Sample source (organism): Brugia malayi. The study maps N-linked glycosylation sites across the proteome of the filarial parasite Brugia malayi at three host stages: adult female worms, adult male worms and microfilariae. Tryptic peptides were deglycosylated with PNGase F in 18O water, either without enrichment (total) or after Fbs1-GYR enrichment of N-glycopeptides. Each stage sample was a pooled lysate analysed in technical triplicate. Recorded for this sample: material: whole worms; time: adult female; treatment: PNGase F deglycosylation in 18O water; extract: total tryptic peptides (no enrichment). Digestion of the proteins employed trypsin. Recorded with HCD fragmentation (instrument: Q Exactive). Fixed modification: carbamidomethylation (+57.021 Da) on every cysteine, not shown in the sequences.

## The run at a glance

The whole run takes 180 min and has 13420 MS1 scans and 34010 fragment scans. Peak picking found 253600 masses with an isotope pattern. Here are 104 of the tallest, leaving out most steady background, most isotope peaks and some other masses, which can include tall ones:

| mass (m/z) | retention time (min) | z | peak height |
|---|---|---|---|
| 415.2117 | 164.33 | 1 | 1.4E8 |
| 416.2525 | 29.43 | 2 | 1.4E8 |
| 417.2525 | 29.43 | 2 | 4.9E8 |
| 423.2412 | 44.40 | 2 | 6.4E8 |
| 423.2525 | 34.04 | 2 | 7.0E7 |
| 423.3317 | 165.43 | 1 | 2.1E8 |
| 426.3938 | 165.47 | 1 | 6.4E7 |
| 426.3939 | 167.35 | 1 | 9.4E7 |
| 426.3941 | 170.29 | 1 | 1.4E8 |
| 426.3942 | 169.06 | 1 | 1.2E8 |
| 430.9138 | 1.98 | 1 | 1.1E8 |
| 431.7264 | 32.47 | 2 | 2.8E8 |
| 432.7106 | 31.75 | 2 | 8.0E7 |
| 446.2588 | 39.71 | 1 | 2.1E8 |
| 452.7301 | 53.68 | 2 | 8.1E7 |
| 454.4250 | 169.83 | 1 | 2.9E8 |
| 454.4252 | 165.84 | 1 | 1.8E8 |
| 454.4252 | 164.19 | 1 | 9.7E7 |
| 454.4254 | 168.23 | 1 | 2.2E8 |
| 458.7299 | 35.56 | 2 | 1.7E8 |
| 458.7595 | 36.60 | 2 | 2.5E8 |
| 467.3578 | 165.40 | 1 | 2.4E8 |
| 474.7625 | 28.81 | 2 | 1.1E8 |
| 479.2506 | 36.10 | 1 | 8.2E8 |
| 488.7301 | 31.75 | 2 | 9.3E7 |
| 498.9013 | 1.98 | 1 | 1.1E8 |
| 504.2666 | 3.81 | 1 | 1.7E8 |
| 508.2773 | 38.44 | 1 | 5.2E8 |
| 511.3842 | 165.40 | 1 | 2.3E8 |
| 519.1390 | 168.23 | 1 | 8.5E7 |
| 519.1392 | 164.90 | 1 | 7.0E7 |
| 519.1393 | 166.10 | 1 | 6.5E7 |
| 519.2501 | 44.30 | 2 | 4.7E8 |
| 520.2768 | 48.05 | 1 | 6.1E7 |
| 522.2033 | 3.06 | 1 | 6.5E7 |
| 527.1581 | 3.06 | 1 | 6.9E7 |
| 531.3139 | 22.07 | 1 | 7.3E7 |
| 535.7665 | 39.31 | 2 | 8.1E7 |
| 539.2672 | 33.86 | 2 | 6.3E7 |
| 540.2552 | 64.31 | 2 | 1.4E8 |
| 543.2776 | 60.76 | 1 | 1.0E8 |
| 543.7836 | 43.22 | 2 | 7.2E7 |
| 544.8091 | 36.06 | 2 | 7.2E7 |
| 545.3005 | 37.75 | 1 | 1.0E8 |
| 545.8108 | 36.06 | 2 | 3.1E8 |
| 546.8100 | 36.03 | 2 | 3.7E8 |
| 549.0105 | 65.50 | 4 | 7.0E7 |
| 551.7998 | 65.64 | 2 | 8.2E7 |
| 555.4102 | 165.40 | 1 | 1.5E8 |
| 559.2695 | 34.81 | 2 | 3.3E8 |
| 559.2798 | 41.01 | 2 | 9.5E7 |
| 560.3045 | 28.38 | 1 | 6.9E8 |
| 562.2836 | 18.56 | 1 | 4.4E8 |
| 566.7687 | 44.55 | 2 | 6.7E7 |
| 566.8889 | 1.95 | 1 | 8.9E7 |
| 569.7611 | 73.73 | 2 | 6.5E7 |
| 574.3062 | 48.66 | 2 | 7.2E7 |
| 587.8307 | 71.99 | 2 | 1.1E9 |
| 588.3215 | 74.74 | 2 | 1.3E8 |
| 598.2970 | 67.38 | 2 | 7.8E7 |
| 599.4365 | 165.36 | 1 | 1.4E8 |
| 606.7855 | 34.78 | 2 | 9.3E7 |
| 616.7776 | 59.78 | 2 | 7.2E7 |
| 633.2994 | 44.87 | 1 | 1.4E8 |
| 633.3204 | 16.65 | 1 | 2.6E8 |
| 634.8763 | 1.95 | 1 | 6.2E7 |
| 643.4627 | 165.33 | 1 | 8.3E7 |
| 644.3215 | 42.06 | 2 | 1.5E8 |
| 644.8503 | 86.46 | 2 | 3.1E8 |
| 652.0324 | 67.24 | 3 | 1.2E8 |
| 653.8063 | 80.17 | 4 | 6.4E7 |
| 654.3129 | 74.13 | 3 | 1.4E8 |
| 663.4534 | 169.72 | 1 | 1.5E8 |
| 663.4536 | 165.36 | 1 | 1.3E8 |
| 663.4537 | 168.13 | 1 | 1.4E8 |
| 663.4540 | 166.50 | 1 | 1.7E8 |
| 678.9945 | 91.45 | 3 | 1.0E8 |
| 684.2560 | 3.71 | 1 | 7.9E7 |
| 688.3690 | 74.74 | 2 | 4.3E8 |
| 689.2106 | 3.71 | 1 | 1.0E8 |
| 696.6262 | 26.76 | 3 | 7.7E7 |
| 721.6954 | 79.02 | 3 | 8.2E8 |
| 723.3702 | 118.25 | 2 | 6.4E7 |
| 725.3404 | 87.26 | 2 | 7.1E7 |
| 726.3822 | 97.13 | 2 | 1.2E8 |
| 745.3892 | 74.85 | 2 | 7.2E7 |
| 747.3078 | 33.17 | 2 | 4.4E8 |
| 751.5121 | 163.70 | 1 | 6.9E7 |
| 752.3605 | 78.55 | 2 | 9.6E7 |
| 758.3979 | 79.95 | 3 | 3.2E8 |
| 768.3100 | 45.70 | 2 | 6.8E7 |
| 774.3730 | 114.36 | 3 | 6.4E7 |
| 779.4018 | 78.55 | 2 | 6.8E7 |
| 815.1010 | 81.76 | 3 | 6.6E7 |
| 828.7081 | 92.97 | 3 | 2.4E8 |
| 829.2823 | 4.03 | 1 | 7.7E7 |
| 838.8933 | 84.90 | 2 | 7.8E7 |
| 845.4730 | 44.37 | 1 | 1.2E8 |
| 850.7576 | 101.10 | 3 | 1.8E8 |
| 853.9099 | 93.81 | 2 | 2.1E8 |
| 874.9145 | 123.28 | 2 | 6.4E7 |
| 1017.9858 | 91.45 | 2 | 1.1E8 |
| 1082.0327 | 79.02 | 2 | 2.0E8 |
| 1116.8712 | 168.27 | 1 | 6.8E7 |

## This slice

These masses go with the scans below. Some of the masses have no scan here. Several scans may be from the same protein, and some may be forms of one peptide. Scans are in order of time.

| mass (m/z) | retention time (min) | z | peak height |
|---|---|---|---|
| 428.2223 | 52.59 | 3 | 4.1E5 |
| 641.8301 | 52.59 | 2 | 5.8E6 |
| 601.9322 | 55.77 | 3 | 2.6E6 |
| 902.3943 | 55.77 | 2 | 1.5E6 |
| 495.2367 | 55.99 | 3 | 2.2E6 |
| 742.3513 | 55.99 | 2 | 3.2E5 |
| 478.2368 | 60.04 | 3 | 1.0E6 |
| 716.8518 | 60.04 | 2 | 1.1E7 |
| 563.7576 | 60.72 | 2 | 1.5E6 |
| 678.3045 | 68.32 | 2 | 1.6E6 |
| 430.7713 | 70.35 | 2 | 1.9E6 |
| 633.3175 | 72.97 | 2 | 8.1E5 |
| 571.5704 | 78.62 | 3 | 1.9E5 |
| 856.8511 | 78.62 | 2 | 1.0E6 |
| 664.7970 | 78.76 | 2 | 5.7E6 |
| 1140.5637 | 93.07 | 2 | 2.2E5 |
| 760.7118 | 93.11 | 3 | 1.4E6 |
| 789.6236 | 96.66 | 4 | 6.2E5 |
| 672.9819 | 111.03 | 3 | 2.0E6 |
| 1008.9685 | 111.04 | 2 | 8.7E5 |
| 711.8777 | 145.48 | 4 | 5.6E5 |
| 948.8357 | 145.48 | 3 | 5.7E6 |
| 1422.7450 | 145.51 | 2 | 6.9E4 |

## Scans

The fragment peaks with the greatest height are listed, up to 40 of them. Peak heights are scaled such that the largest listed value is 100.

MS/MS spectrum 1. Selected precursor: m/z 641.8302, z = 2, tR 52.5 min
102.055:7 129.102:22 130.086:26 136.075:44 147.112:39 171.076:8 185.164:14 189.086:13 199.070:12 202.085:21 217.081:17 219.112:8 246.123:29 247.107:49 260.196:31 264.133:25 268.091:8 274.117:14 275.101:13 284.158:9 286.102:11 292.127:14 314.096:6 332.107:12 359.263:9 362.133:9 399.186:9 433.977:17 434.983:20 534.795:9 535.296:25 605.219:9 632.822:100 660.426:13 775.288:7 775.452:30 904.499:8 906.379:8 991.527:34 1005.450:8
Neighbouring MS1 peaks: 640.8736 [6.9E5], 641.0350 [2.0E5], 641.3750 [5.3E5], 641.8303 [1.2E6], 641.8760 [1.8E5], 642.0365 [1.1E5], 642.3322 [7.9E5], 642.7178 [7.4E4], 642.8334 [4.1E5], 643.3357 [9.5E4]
Proposed sequence: QYSEDSTLVIK
Confidence: 99%
Also possible: none close
Explained peaks:
102.055 7 Imm-E
129.102 22 y1-H2O
130.086 26 y1-NH3
136.075 44 Imm-Y
147.112 39 y1
171.076 8 internal ST-H2O
185.164 14 ?
189.086 13 internal ST
199.070 12 internal SE-H2O
202.085 21 ?
217.081 17 internal SE
219.112 8 ?
246.123 29 ?
247.107 49 ?
260.196 31 y2
264.133 25 a2
268.091 8 ?
274.117 14 b2-H2O
275.101 13 b2-NH3
284.158 9 ?
286.102 11 ?
292.127 14 b2
314.096 6 internal SED-H2O
332.107 12 internal SED
359.263 9 y3
362.133 9 b3-NH3
399.186 9 ?
433.977 17 ?
434.983 20 ?
534.795 9 ?
535.296 25 ?
605.219 9 b5-H2O
632.822 100 parent-H2O++
660.426 13 y6
775.288 7 ?
775.452 30 y7
904.499 8 y8
906.379 8 b8-H2O
991.527 34 y9
1005.450 8 b9-H2O

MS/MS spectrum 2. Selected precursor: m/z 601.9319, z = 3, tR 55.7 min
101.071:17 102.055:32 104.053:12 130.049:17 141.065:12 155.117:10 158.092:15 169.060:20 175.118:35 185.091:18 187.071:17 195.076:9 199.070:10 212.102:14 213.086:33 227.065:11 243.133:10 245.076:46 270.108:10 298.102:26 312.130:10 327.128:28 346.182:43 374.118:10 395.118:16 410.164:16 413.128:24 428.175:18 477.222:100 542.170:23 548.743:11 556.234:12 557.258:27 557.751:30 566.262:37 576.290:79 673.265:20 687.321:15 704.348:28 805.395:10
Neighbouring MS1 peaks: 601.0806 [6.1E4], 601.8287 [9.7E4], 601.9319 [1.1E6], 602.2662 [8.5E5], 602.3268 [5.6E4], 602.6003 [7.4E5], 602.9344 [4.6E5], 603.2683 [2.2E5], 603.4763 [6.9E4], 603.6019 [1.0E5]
Proposed sequence: EGEDELPDNTQVMGNR
Confidence: 99%
Also possible: none close
Explained peaks:
101.071 17 Imm-Q
102.055 32 a1
104.053 12 Imm-M
130.049 17 ?
141.065 12 ?
155.117 10 ?
158.092 15 y1-NH3
169.060 20 b2-H2O
175.118 35 y1
185.091 18 internal PD-CO
187.071 17 b2
195.076 9 ?
199.070 10 ?
212.102 14 ?
213.086 33 internal PD
227.065 11 internal ED-H2O
243.133 10 internal EL
245.076 46 internal ED
270.108 10 ?
298.102 26 b3-H2O
312.130 10 ?
327.128 28 internal PDN
346.182 43 y3
374.118 10 internal EDE
395.118 16 ?
410.164 16 ?
413.128 24 b4-H2O
428.175 18 internal PDNT
477.222 100 y4
542.170 23 b5-H2O
548.743 11 ?
556.234 12 internal PDNTQ
557.258 27 y10-H2O++
557.751 30 y10-NH3++
566.262 37 y10++
576.290 79 y5
673.265 20 b6
687.321 15 y12++
704.348 28 y6
805.395 10 y7

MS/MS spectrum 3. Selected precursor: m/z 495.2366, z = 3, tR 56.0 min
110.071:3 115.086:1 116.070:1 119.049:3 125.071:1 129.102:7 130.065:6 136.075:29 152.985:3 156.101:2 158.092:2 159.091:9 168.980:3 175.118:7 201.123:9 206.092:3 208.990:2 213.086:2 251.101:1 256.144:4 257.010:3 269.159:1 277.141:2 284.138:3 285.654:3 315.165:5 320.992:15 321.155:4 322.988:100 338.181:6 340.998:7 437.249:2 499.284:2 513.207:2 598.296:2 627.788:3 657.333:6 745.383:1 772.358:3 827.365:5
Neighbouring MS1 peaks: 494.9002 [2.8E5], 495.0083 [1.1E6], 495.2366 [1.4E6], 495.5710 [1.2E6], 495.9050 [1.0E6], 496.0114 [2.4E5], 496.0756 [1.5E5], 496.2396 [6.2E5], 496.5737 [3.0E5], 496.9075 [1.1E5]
Proposed sequence: KADPWNDYGVYR
Confidence: 99%
Also possible: none close
Explained peaks:
110.071 3 ?
115.086 1 ?
116.070 1 ?
119.049 3 ?
125.071 1 ?
129.102 7 ?
130.065 6 ?
136.075 29 Imm-Y
152.985 3 ?
156.101 2 ?
158.092 2 y1-NH3
159.091 9 Imm-W
168.980 3 ?
175.118 7 y1
201.123 9 ?
206.092 3 ?
208.990 2 ?
213.086 2 ?
251.101 1 ?
256.144 4 ?
257.010 3 ?
269.159 1 ?
277.141 2 ?
284.138 3 ?
285.654 3 ?
315.165 5 b3
320.992 15 ?
321.155 4 y2-NH3
322.988 100 ?
338.181 6 y2
340.998 7 ?
437.249 2 y3
499.284 2 ?
513.207 2 internal DPWN
598.296 2 b5
627.788 3 ?
657.333 6 y5
745.383 1 ?
772.358 3 y6
827.365 5 b7

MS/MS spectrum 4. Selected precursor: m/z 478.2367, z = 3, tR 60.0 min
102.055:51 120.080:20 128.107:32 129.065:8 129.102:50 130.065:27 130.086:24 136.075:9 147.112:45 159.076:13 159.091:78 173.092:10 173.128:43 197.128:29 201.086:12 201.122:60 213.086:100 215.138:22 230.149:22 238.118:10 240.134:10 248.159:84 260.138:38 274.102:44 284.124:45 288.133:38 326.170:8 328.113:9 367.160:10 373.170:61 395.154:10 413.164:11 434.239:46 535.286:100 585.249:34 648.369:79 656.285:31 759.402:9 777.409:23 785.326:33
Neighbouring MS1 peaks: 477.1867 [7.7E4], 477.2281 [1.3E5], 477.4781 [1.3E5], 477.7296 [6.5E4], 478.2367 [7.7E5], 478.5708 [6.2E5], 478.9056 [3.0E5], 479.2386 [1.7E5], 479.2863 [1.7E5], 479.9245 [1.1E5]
Proposed sequence: VTGDPDAEITWTK
Confidence: 99%
Also possible: none close
Explained peaks:
102.055 51 Imm-E
120.080 20 ?
128.107 32 ?
129.065 8 ?
129.102 50 y1-H2O
130.065 27 ?
130.086 24 y1-NH3
136.075 9 ?
147.112 45 y1
159.076 13 internal TG
159.091 78 Imm-W
173.092 10 internal AE-CO
173.128 43 a2
197.128 29 internal IT-H2O
201.086 12 internal AE
201.122 60 b2
213.086 100 internal DP
215.138 22 internal IT
230.149 22 a3
238.118 10 ?
240.134 10 b3-H2O
248.159 84 y2
260.138 38 internal TW-CO
274.102 44 internal TGD
284.124 45 internal PDA
288.133 38 internal TW
326.170 8 ?
328.113 9 internal DPD
367.160 10 ?
373.170 61 b4
395.154 10 ?
413.164 11 internal PDAE
434.239 46 y3
535.286 100 y4
585.249 34 b6
648.369 79 y5
656.285 31 b7
759.402 9 y6-H2O
777.409 23 y6
785.326 33 b8

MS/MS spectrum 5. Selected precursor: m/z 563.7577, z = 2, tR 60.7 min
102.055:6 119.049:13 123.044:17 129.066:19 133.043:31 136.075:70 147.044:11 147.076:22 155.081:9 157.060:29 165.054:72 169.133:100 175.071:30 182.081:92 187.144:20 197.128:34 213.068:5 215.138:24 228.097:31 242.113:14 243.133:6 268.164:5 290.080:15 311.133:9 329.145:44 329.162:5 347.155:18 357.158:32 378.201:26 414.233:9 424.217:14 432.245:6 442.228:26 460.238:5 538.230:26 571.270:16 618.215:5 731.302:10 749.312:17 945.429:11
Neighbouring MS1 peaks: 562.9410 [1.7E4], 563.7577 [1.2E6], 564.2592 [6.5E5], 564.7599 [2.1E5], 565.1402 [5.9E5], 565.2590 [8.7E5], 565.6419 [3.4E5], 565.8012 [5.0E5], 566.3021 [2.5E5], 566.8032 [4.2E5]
Proposed sequence: SSATIECPVY
Confidence: 99%
Also possible: none close
Explained peaks:
102.055 6 Imm-E
119.049 13 ?
123.044 17 ?
129.066 19 ?
133.043 31 Imm-C(cam)
136.075 70 Imm-Y
147.044 11 ?
147.076 22 a2
155.081 9 ?
157.060 29 b2-H2O
165.054 72 ?
169.133 100 internal PV-CO
175.071 30 b2
182.081 92 y1
187.144 20 internal TI-CO
197.128 34 internal PV
213.068 5 ?
215.138 24 internal TI
228.097 31 b3-H2O
242.113 14 ?
243.133 6 internal IE
268.164 5 ?
290.080 15 internal EC
311.133 9 ?
329.145 44 b4-H2O
329.162 5 ?
347.155 18 b4
357.158 32 internal CPV
378.201 26 y3
414.233 9 ?
424.217 14 ?
432.245 6 a5
442.228 26 b5-H2O
460.238 5 b5
538.230 26 y4
571.270 16 b6-H2O
618.215 5 ?
731.302 10 b7-H2O
749.312 17 b7
945.429 11 b9

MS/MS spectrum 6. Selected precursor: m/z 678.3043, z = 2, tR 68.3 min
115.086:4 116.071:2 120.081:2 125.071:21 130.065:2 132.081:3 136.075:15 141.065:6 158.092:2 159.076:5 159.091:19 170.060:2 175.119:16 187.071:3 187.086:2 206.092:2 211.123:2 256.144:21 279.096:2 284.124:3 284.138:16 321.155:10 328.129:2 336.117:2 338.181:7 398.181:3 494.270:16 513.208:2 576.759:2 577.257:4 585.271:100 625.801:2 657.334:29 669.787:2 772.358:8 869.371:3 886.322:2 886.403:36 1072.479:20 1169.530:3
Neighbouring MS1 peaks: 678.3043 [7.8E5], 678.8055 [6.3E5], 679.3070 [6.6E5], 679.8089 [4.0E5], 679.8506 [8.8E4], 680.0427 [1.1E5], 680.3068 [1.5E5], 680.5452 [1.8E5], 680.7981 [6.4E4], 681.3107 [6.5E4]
Against scan 3, the neutral mass is about 128.09 Da lighter. Recurring here: scan 3's y1, y2, y5 and y6. Moved by the same mass: scan 3's b3 to 187.07 (b2 here).
Proposed sequence: ADPWNDYGVYR
Confidence: 99%
Also possible: none close
Explained peaks:
115.086 4 ?
116.071 2 ?
120.081 2 ?
125.071 21 ?
130.065 2 ?
132.081 3 ?
136.075 15 Imm-Y
141.065 6 ?
158.092 2 y1-NH3
159.076 5 a2
159.091 19 Imm-W
170.060 2 ?
175.119 16 y1
187.071 3 b2
187.086 2 ?
206.092 2 ?
211.123 2 ?
256.144 21 internal PW-CO
279.096 2 internal DY
284.124 3 b3
284.138 16 internal PW
321.155 10 y2-NH3
328.129 2 ?
336.117 2 internal DYG
338.181 7 y2
398.181 3 internal PWN
494.270 16 y4
513.208 2 internal DPWN
576.759 2 y9-NH3++
577.257 4 ?
585.271 100 y9++
625.801 2 ?
657.334 29 y5
669.787 2 parent-NH3++
772.358 8 y6
869.371 3 y7-NH3
886.322 2 ?
886.403 36 y7
1072.479 20 y8
1169.530 3 y9

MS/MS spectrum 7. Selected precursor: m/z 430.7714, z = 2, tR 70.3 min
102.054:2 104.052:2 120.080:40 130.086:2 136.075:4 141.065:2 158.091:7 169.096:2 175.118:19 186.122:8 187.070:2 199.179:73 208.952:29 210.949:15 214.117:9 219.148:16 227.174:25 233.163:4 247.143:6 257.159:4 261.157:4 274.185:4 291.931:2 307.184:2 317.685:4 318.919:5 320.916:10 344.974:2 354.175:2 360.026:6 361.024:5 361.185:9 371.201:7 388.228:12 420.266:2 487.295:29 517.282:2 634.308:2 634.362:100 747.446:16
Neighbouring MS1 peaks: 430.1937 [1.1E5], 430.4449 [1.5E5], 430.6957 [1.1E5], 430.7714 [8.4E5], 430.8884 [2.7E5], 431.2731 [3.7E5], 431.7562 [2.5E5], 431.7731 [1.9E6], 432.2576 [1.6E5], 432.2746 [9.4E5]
Proposed sequence: LLFVNVR
Confidence: 99%
Also possible: none close
Explained peaks:
102.054 2 ?
104.052 2 ?
120.080 40 Imm-F
130.086 2 ?
136.075 4 ?
141.065 2 ?
158.091 7 y1-NH3
169.096 2 ?
175.118 19 y1
186.122 8 internal VN-CO
187.070 2 ?
199.179 73 a2
208.952 29 ?
210.949 15 ?
214.117 9 internal VN
219.148 16 internal FV-CO
227.174 25 b2
233.163 4 internal LF-CO
247.143 6 internal FV
257.159 4 y2-NH3
261.157 4 internal LF
274.185 4 y2
291.931 2 ?
307.184 2 ?
317.685 4 y5++
318.919 5 ?
320.916 10 ?
344.974 2 ?
354.175 2 ?
360.026 6 ?
361.024 5 ?
361.185 9 internal FVN
371.201 7 y3-NH3
388.228 12 y3
420.266 2 ?
487.295 29 y4
517.282 2 ?
634.308 2 ?
634.362 100 y5
747.446 16 y6

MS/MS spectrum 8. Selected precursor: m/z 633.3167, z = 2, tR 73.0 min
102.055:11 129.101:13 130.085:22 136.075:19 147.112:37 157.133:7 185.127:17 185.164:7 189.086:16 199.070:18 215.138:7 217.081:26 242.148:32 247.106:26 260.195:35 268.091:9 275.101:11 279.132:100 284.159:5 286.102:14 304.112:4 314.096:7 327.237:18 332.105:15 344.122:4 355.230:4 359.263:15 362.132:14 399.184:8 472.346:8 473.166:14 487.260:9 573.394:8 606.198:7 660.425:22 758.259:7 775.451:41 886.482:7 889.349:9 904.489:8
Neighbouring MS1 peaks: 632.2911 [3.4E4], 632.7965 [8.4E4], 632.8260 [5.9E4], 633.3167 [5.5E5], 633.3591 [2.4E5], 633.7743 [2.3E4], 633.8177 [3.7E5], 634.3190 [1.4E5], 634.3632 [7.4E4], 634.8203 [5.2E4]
Against scan 1, this peptide measures about 17.03 Da lighter. The peaks in common include scan 1's y1, y2, y3, y6, y7 and y8. Moved by the same mass: scan 1's b2 to 275.10.
Proposed sequence: (pyro)-QYSEDSTLVIK
Confidence: 99%
Also possible: none close
Explained peaks:
102.055 11 Imm-E
129.101 13 y1-H2O
130.085 22 y1-NH3
136.075 19 Imm-Y
147.112 37 y1
157.133 7 ?
185.127 17 ?
185.164 7 ?
189.086 16 internal ST
199.070 18 internal SE-H2O
215.138 7 internal TL
217.081 26 internal SE
242.148 32 ?
247.106 26 a2
260.195 35 y2
268.091 9 ?
275.101 11 b2
279.132 100 ?
284.159 5 ?
286.102 14 internal DST-H2O
304.112 4 internal DST
314.096 7 internal SED-H2O
327.237 18 ?
332.105 15 internal SED
344.122 4 b3-H2O
355.230 4 ?
359.263 15 y3
362.132 14 b3
399.184 8 ?
472.346 8 y4
473.166 14 b4-H2O
487.260 9 y9-H2O++
573.394 8 y5
606.198 7 b5
660.425 22 y6
758.259 7 ?
775.451 41 y7
886.482 7 y8-H2O
889.349 9 b8-H2O
904.489 8 y8

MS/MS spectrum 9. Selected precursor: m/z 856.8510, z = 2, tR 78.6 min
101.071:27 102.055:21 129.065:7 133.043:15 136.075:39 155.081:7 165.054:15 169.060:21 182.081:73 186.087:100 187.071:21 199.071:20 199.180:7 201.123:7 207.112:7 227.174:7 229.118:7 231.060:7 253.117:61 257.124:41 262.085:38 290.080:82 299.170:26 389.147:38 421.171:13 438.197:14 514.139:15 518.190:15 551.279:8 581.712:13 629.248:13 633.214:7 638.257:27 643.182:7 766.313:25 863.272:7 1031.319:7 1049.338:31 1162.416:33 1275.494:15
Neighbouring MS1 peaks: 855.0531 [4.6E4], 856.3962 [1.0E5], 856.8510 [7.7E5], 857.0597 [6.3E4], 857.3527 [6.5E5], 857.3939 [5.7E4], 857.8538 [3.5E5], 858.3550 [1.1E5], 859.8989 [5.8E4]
Proposed sequence: CEVEDDDGELIGQAY
Confidence: 99%
Also possible: none close
Explained peaks:
101.071 27 Imm-Q
102.055 21 Imm-E
129.065 7 ?
133.043 15 a1
136.075 39 Imm-Y
155.081 7 ?
165.054 15 ?
169.060 21 internal GE-H2O
182.081 73 y1
186.087 100 internal GQ
187.071 21 internal GE
199.071 20 ?
199.180 7 internal LI-CO
201.123 7 internal EV-CO
207.112 7 ?
227.174 7 internal LI
229.118 7 internal EV
231.060 7 internal DD
253.117 61 y2
257.124 41 internal GQA
262.085 38 a2
290.080 82 b2
299.170 26 internal IGQ
389.147 38 b3
421.171 13 y4-NH3
438.197 14 y4
514.139 15 ?
518.190 15 b4
551.279 8 y5
581.712 13 ?
629.248 13 ?
633.214 7 b5
638.257 27 ?
643.182 7 ?
766.313 25 ?
863.272 7 b7
1031.319 7 b9-H2O
1049.338 31 b9
1162.416 33 b10
1275.494 15 b11

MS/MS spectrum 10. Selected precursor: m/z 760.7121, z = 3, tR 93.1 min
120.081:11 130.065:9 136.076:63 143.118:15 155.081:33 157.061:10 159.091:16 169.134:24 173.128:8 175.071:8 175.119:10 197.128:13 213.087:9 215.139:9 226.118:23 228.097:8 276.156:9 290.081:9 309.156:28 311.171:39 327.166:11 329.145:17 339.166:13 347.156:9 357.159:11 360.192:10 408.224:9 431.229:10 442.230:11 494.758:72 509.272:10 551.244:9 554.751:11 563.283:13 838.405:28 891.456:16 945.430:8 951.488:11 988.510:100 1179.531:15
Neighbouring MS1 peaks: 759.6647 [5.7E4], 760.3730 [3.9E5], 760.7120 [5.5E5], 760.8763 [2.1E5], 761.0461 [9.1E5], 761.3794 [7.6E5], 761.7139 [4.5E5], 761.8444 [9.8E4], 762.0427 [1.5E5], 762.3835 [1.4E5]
Compared with scan 5, the neutral mass is about 1153.61 Da heavier. The peaks in common include that scan's b2, b4 and b9.
Proposed sequence: SSATIECPVYAIPGATVTWEK
Confidence: 90%
Also possible: none close
Explained peaks:
120.081 11 ?
130.065 9 ?
136.076 63 Imm-Y
143.118 15 ?
155.081 33 internal PG
157.061 10 b2-H2O
159.091 16 Imm-W
169.134 24 internal PV-CO
173.128 8 ?
175.071 8 b2
175.119 10 ?
197.128 13 internal PV
213.087 9 ?
215.139 9 internal TI
226.118 23 internal PGA
228.097 8 b3-H2O
276.156 9 y2
290.081 9 internal EC
309.156 28 ?
311.171 39 ?
327.166 11 internal PGAT
329.145 17 b4-H2O
339.166 13 ?
347.156 9 b4
357.159 11 internal CPV
360.192 10 internal PVY
408.224 9 ?
431.229 10 internal PVYA
442.230 11 b5-H2O
494.758 72 y9++
509.272 10 ?
551.244 9 ?
554.751 11 ?
563.283 13 y4
838.405 28 ?
891.456 16 y8
945.430 8 b9
951.488 11 ?
988.510 100 y9
1179.531 15 b11

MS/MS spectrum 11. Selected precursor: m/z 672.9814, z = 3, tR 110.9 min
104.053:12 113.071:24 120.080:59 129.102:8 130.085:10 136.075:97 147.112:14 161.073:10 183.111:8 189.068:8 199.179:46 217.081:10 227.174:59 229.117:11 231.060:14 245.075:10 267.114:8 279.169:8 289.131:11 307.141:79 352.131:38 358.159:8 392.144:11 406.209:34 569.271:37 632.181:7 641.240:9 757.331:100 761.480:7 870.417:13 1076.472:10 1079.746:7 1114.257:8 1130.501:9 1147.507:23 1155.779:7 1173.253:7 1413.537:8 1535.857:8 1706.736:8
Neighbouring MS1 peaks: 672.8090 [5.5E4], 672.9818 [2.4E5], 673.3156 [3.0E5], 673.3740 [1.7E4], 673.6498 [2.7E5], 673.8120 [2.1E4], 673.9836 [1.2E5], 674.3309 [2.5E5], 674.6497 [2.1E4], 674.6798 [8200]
Proposed sequence: LIIDEFDDDAIGMYVCK
Confidence: 99%
Also possible: none close
Explained peaks:
104.053 12 Imm-M
113.071 24 ?
120.080 59 Imm-F
129.102 8 y1-H2O
130.085 10 y1-NH3
136.075 97 Imm-Y
147.112 14 y1
161.073 10 internal GM-CO
183.111 8 ?
189.068 8 internal GM
199.179 46 a2
217.081 10 internal DE-CO
227.174 59 b2
229.117 11 internal ID
231.060 14 internal DD
245.075 10 internal DE
267.114 8 ?
279.169 8 ?
289.131 11 y2-H2O
307.141 79 y2
352.131 38 internal GMY
358.159 8 internal IDE
392.144 11 internal DEF
406.209 34 y3
569.271 37 y4
632.181 7 ?
641.240 9 ?
757.331 100 y6
761.480 7 ?
870.417 13 y7
1076.472 10 b9
1079.746 7 ?
1114.257 8 ?
1130.501 9 ?
1147.507 23 b10
1155.779 7 ?
1173.253 7 ?
1413.537 8 ?
1535.857 8 ?
1706.736 8 ?

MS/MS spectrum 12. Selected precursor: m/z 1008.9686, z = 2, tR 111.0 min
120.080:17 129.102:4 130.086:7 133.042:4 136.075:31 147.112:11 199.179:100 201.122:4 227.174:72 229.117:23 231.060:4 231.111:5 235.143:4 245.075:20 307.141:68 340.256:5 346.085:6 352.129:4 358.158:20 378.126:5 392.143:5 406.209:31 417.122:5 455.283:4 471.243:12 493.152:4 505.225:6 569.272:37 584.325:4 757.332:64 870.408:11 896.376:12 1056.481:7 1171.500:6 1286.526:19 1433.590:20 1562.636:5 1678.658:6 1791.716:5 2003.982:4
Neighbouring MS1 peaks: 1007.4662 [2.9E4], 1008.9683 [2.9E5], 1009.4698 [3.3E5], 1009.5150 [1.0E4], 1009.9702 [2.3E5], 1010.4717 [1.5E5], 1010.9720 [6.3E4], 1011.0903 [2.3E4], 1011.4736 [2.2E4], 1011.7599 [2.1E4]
The same neutral mass as scan 11, in a different charge state and at about the same time. Shared peaks include that scan's b2, y1, y2, y3, y4, y6 and y7.
Proposed sequence: LIIDEFDDDAIGMYVCK
Confidence: 99%
Also possible: none close
Explained peaks:
120.080 17 Imm-F
129.102 4 y1-H2O
130.086 7 y1-NH3
133.042 4 Imm-C(cam)
136.075 31 Imm-Y
147.112 11 y1
199.179 100 a2
201.122 4 internal ID-CO
227.174 72 b2
229.117 23 internal ID
231.060 4 internal DD
231.111 5 ?
235.143 4 ?
245.075 20 internal DE
307.141 68 y2
340.256 5 b3
346.085 6 internal DDD
352.129 4 internal GMY
358.158 20 internal IDE
378.126 5 internal FDD
392.143 5 internal DEF
406.209 31 y3
417.122 5 internal DDDA
455.283 4 b4
471.243 12 internal IIDE
493.152 4 internal FDDD
505.225 6 internal IDEF
569.272 37 y4
584.325 4 b5
757.332 64 y6
870.408 11 y7
896.376 12 ?
1056.481 7 y9
1171.500 6 y10
1286.526 19 y11
1433.590 20 y12
1562.636 5 y13
1678.658 6 ?
1791.716 5 ?
2003.982 4 ?

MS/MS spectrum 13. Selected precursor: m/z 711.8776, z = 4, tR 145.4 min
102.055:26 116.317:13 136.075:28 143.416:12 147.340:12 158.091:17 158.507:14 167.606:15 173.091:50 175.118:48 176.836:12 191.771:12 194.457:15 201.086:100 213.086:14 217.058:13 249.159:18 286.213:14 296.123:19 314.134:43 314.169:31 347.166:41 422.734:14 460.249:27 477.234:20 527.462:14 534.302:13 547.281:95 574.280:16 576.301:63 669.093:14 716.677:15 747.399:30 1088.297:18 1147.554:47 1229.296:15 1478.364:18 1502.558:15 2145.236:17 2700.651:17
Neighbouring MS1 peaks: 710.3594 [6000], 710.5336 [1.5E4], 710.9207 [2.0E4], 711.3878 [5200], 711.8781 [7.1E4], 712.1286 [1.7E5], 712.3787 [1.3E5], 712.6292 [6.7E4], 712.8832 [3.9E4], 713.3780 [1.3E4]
Proposed sequence: AEIYVPDTIIQVLLEPSSESISLGDR
Confidence: 90%
Also possible: none close
Explained peaks:
102.055 26 Imm-E
116.317 13 ?
136.075 28 Imm-Y
143.416 12 ?
147.340 12 ?
158.091 17 y1-NH3
158.507 14 ?
167.606 15 ?
173.091 50 a2
175.118 48 y1
176.836 12 ?
191.771 12 ?
194.457 15 ?
201.086 100 b2
213.086 14 internal PD
217.058 13 ?
249.159 18 ?
286.213 14 ?
296.123 19 internal PDT-H2O
314.134 43 internal PDT
314.169 31 b3
347.166 41 y3
422.734 14 ?
460.249 27 y4
477.234 20 b4
527.462 14 ?
534.302 13 ?
547.281 95 y5
574.280 16 y11++
576.301 63 b5
669.093 14 ?
716.677 15 ?
747.399 30 y7
1088.297 18 ?
1147.554 47 y11
1229.296 15 ?
1478.364 18 ?
1502.558 15 ?
2145.236 17 ?
2700.651 17 ?

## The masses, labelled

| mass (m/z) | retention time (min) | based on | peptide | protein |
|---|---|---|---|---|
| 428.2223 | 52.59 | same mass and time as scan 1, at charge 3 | QYSEDSTLVIK | UNC-52/Perlecan, putative (A0A4E9FES7) |
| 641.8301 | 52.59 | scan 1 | QYSEDSTLVIK | UNC-52/Perlecan, putative (A0A4E9FES7) |
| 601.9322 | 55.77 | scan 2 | EGEDELPDNTQVMGNR | UNC-52/Perlecan, putative (A0A4E9FES7) |
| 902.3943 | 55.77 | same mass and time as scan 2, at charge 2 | EGEDELPDNTQVMGNR | UNC-52/Perlecan, putative (A0A4E9FES7) |
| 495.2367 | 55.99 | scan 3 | KADPWNDYGVYR | UNC-52/Perlecan, putative (A0A4E9FES7) |
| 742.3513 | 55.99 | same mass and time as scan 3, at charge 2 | KADPWNDYGVYR | UNC-52/Perlecan, putative (A0A4E9FES7) |
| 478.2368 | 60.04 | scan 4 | VTGDPDAEITWTK | UNC-52/Perlecan, putative (A0A4E9FES7) |
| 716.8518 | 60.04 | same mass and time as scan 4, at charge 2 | VTGDPDAEITWTK | UNC-52/Perlecan, putative (A0A4E9FES7) |
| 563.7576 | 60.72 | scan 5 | SSATIECPVY | UNC-52/Perlecan, putative (A0A4E9FES7) |
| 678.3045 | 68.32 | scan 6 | ADPWNDYGVYR | UNC-52/Perlecan, putative (A0A4E9FES7) |
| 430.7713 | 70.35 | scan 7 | LLFVNVR | UNC-52/Perlecan, putative (A0A4E9FES7) |
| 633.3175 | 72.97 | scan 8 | (pyro)-QYSEDSTLVIK | UNC-52/Perlecan, putative (A0A4E9FES7) |
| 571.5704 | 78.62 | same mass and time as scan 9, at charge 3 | CEVEDDDGELIGQAY | UNC-52/Perlecan, putative (A0A4E9FES7) |
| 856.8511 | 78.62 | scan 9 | CEVEDDDGELIGQAY | UNC-52/Perlecan, putative (A0A4E9FES7) |
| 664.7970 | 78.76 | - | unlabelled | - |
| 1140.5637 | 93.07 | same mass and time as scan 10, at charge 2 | SSATIECPVYAIPGATVTWEK | UNC-52/Perlecan, putative (A0A4E9FES7) |
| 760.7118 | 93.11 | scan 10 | SSATIECPVYAIPGATVTWEK | UNC-52/Perlecan, putative (A0A4E9FES7) |
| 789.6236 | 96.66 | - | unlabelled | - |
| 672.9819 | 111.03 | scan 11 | LIIDEFDDDAIGMYVCK | UNC-52/Perlecan, putative (A0A4E9FES7) |
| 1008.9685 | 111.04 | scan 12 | LIIDEFDDDAIGMYVCK | UNC-52/Perlecan, putative (A0A4E9FES7) |
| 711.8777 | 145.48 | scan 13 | AEIYVPDTIIQVLLEPSSESISLGDR | UNC-52/Perlecan, putative (A0A4E9FES7) |
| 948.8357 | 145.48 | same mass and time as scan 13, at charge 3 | AEIYVPDTIIQVLLEPSSESISLGDR | UNC-52/Perlecan, putative (A0A4E9FES7) |
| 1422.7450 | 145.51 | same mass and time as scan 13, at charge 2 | AEIYVPDTIIQVLLEPSSESISLGDR | UNC-52/Perlecan, putative (A0A4E9FES7) |

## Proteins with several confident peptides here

- Scans 1, 2, 3, 4, 5, 6, 7, 8, 9, 10, 11, 12 and 13: 11 peptides of UNC-52/Perlecan, putative (Bm8494, A0A4E9FES7). These scans cover residues 2314-2351, 2373-2393, 2409-2425, 2439-2464 and 2471-2506 of its 3391 residues.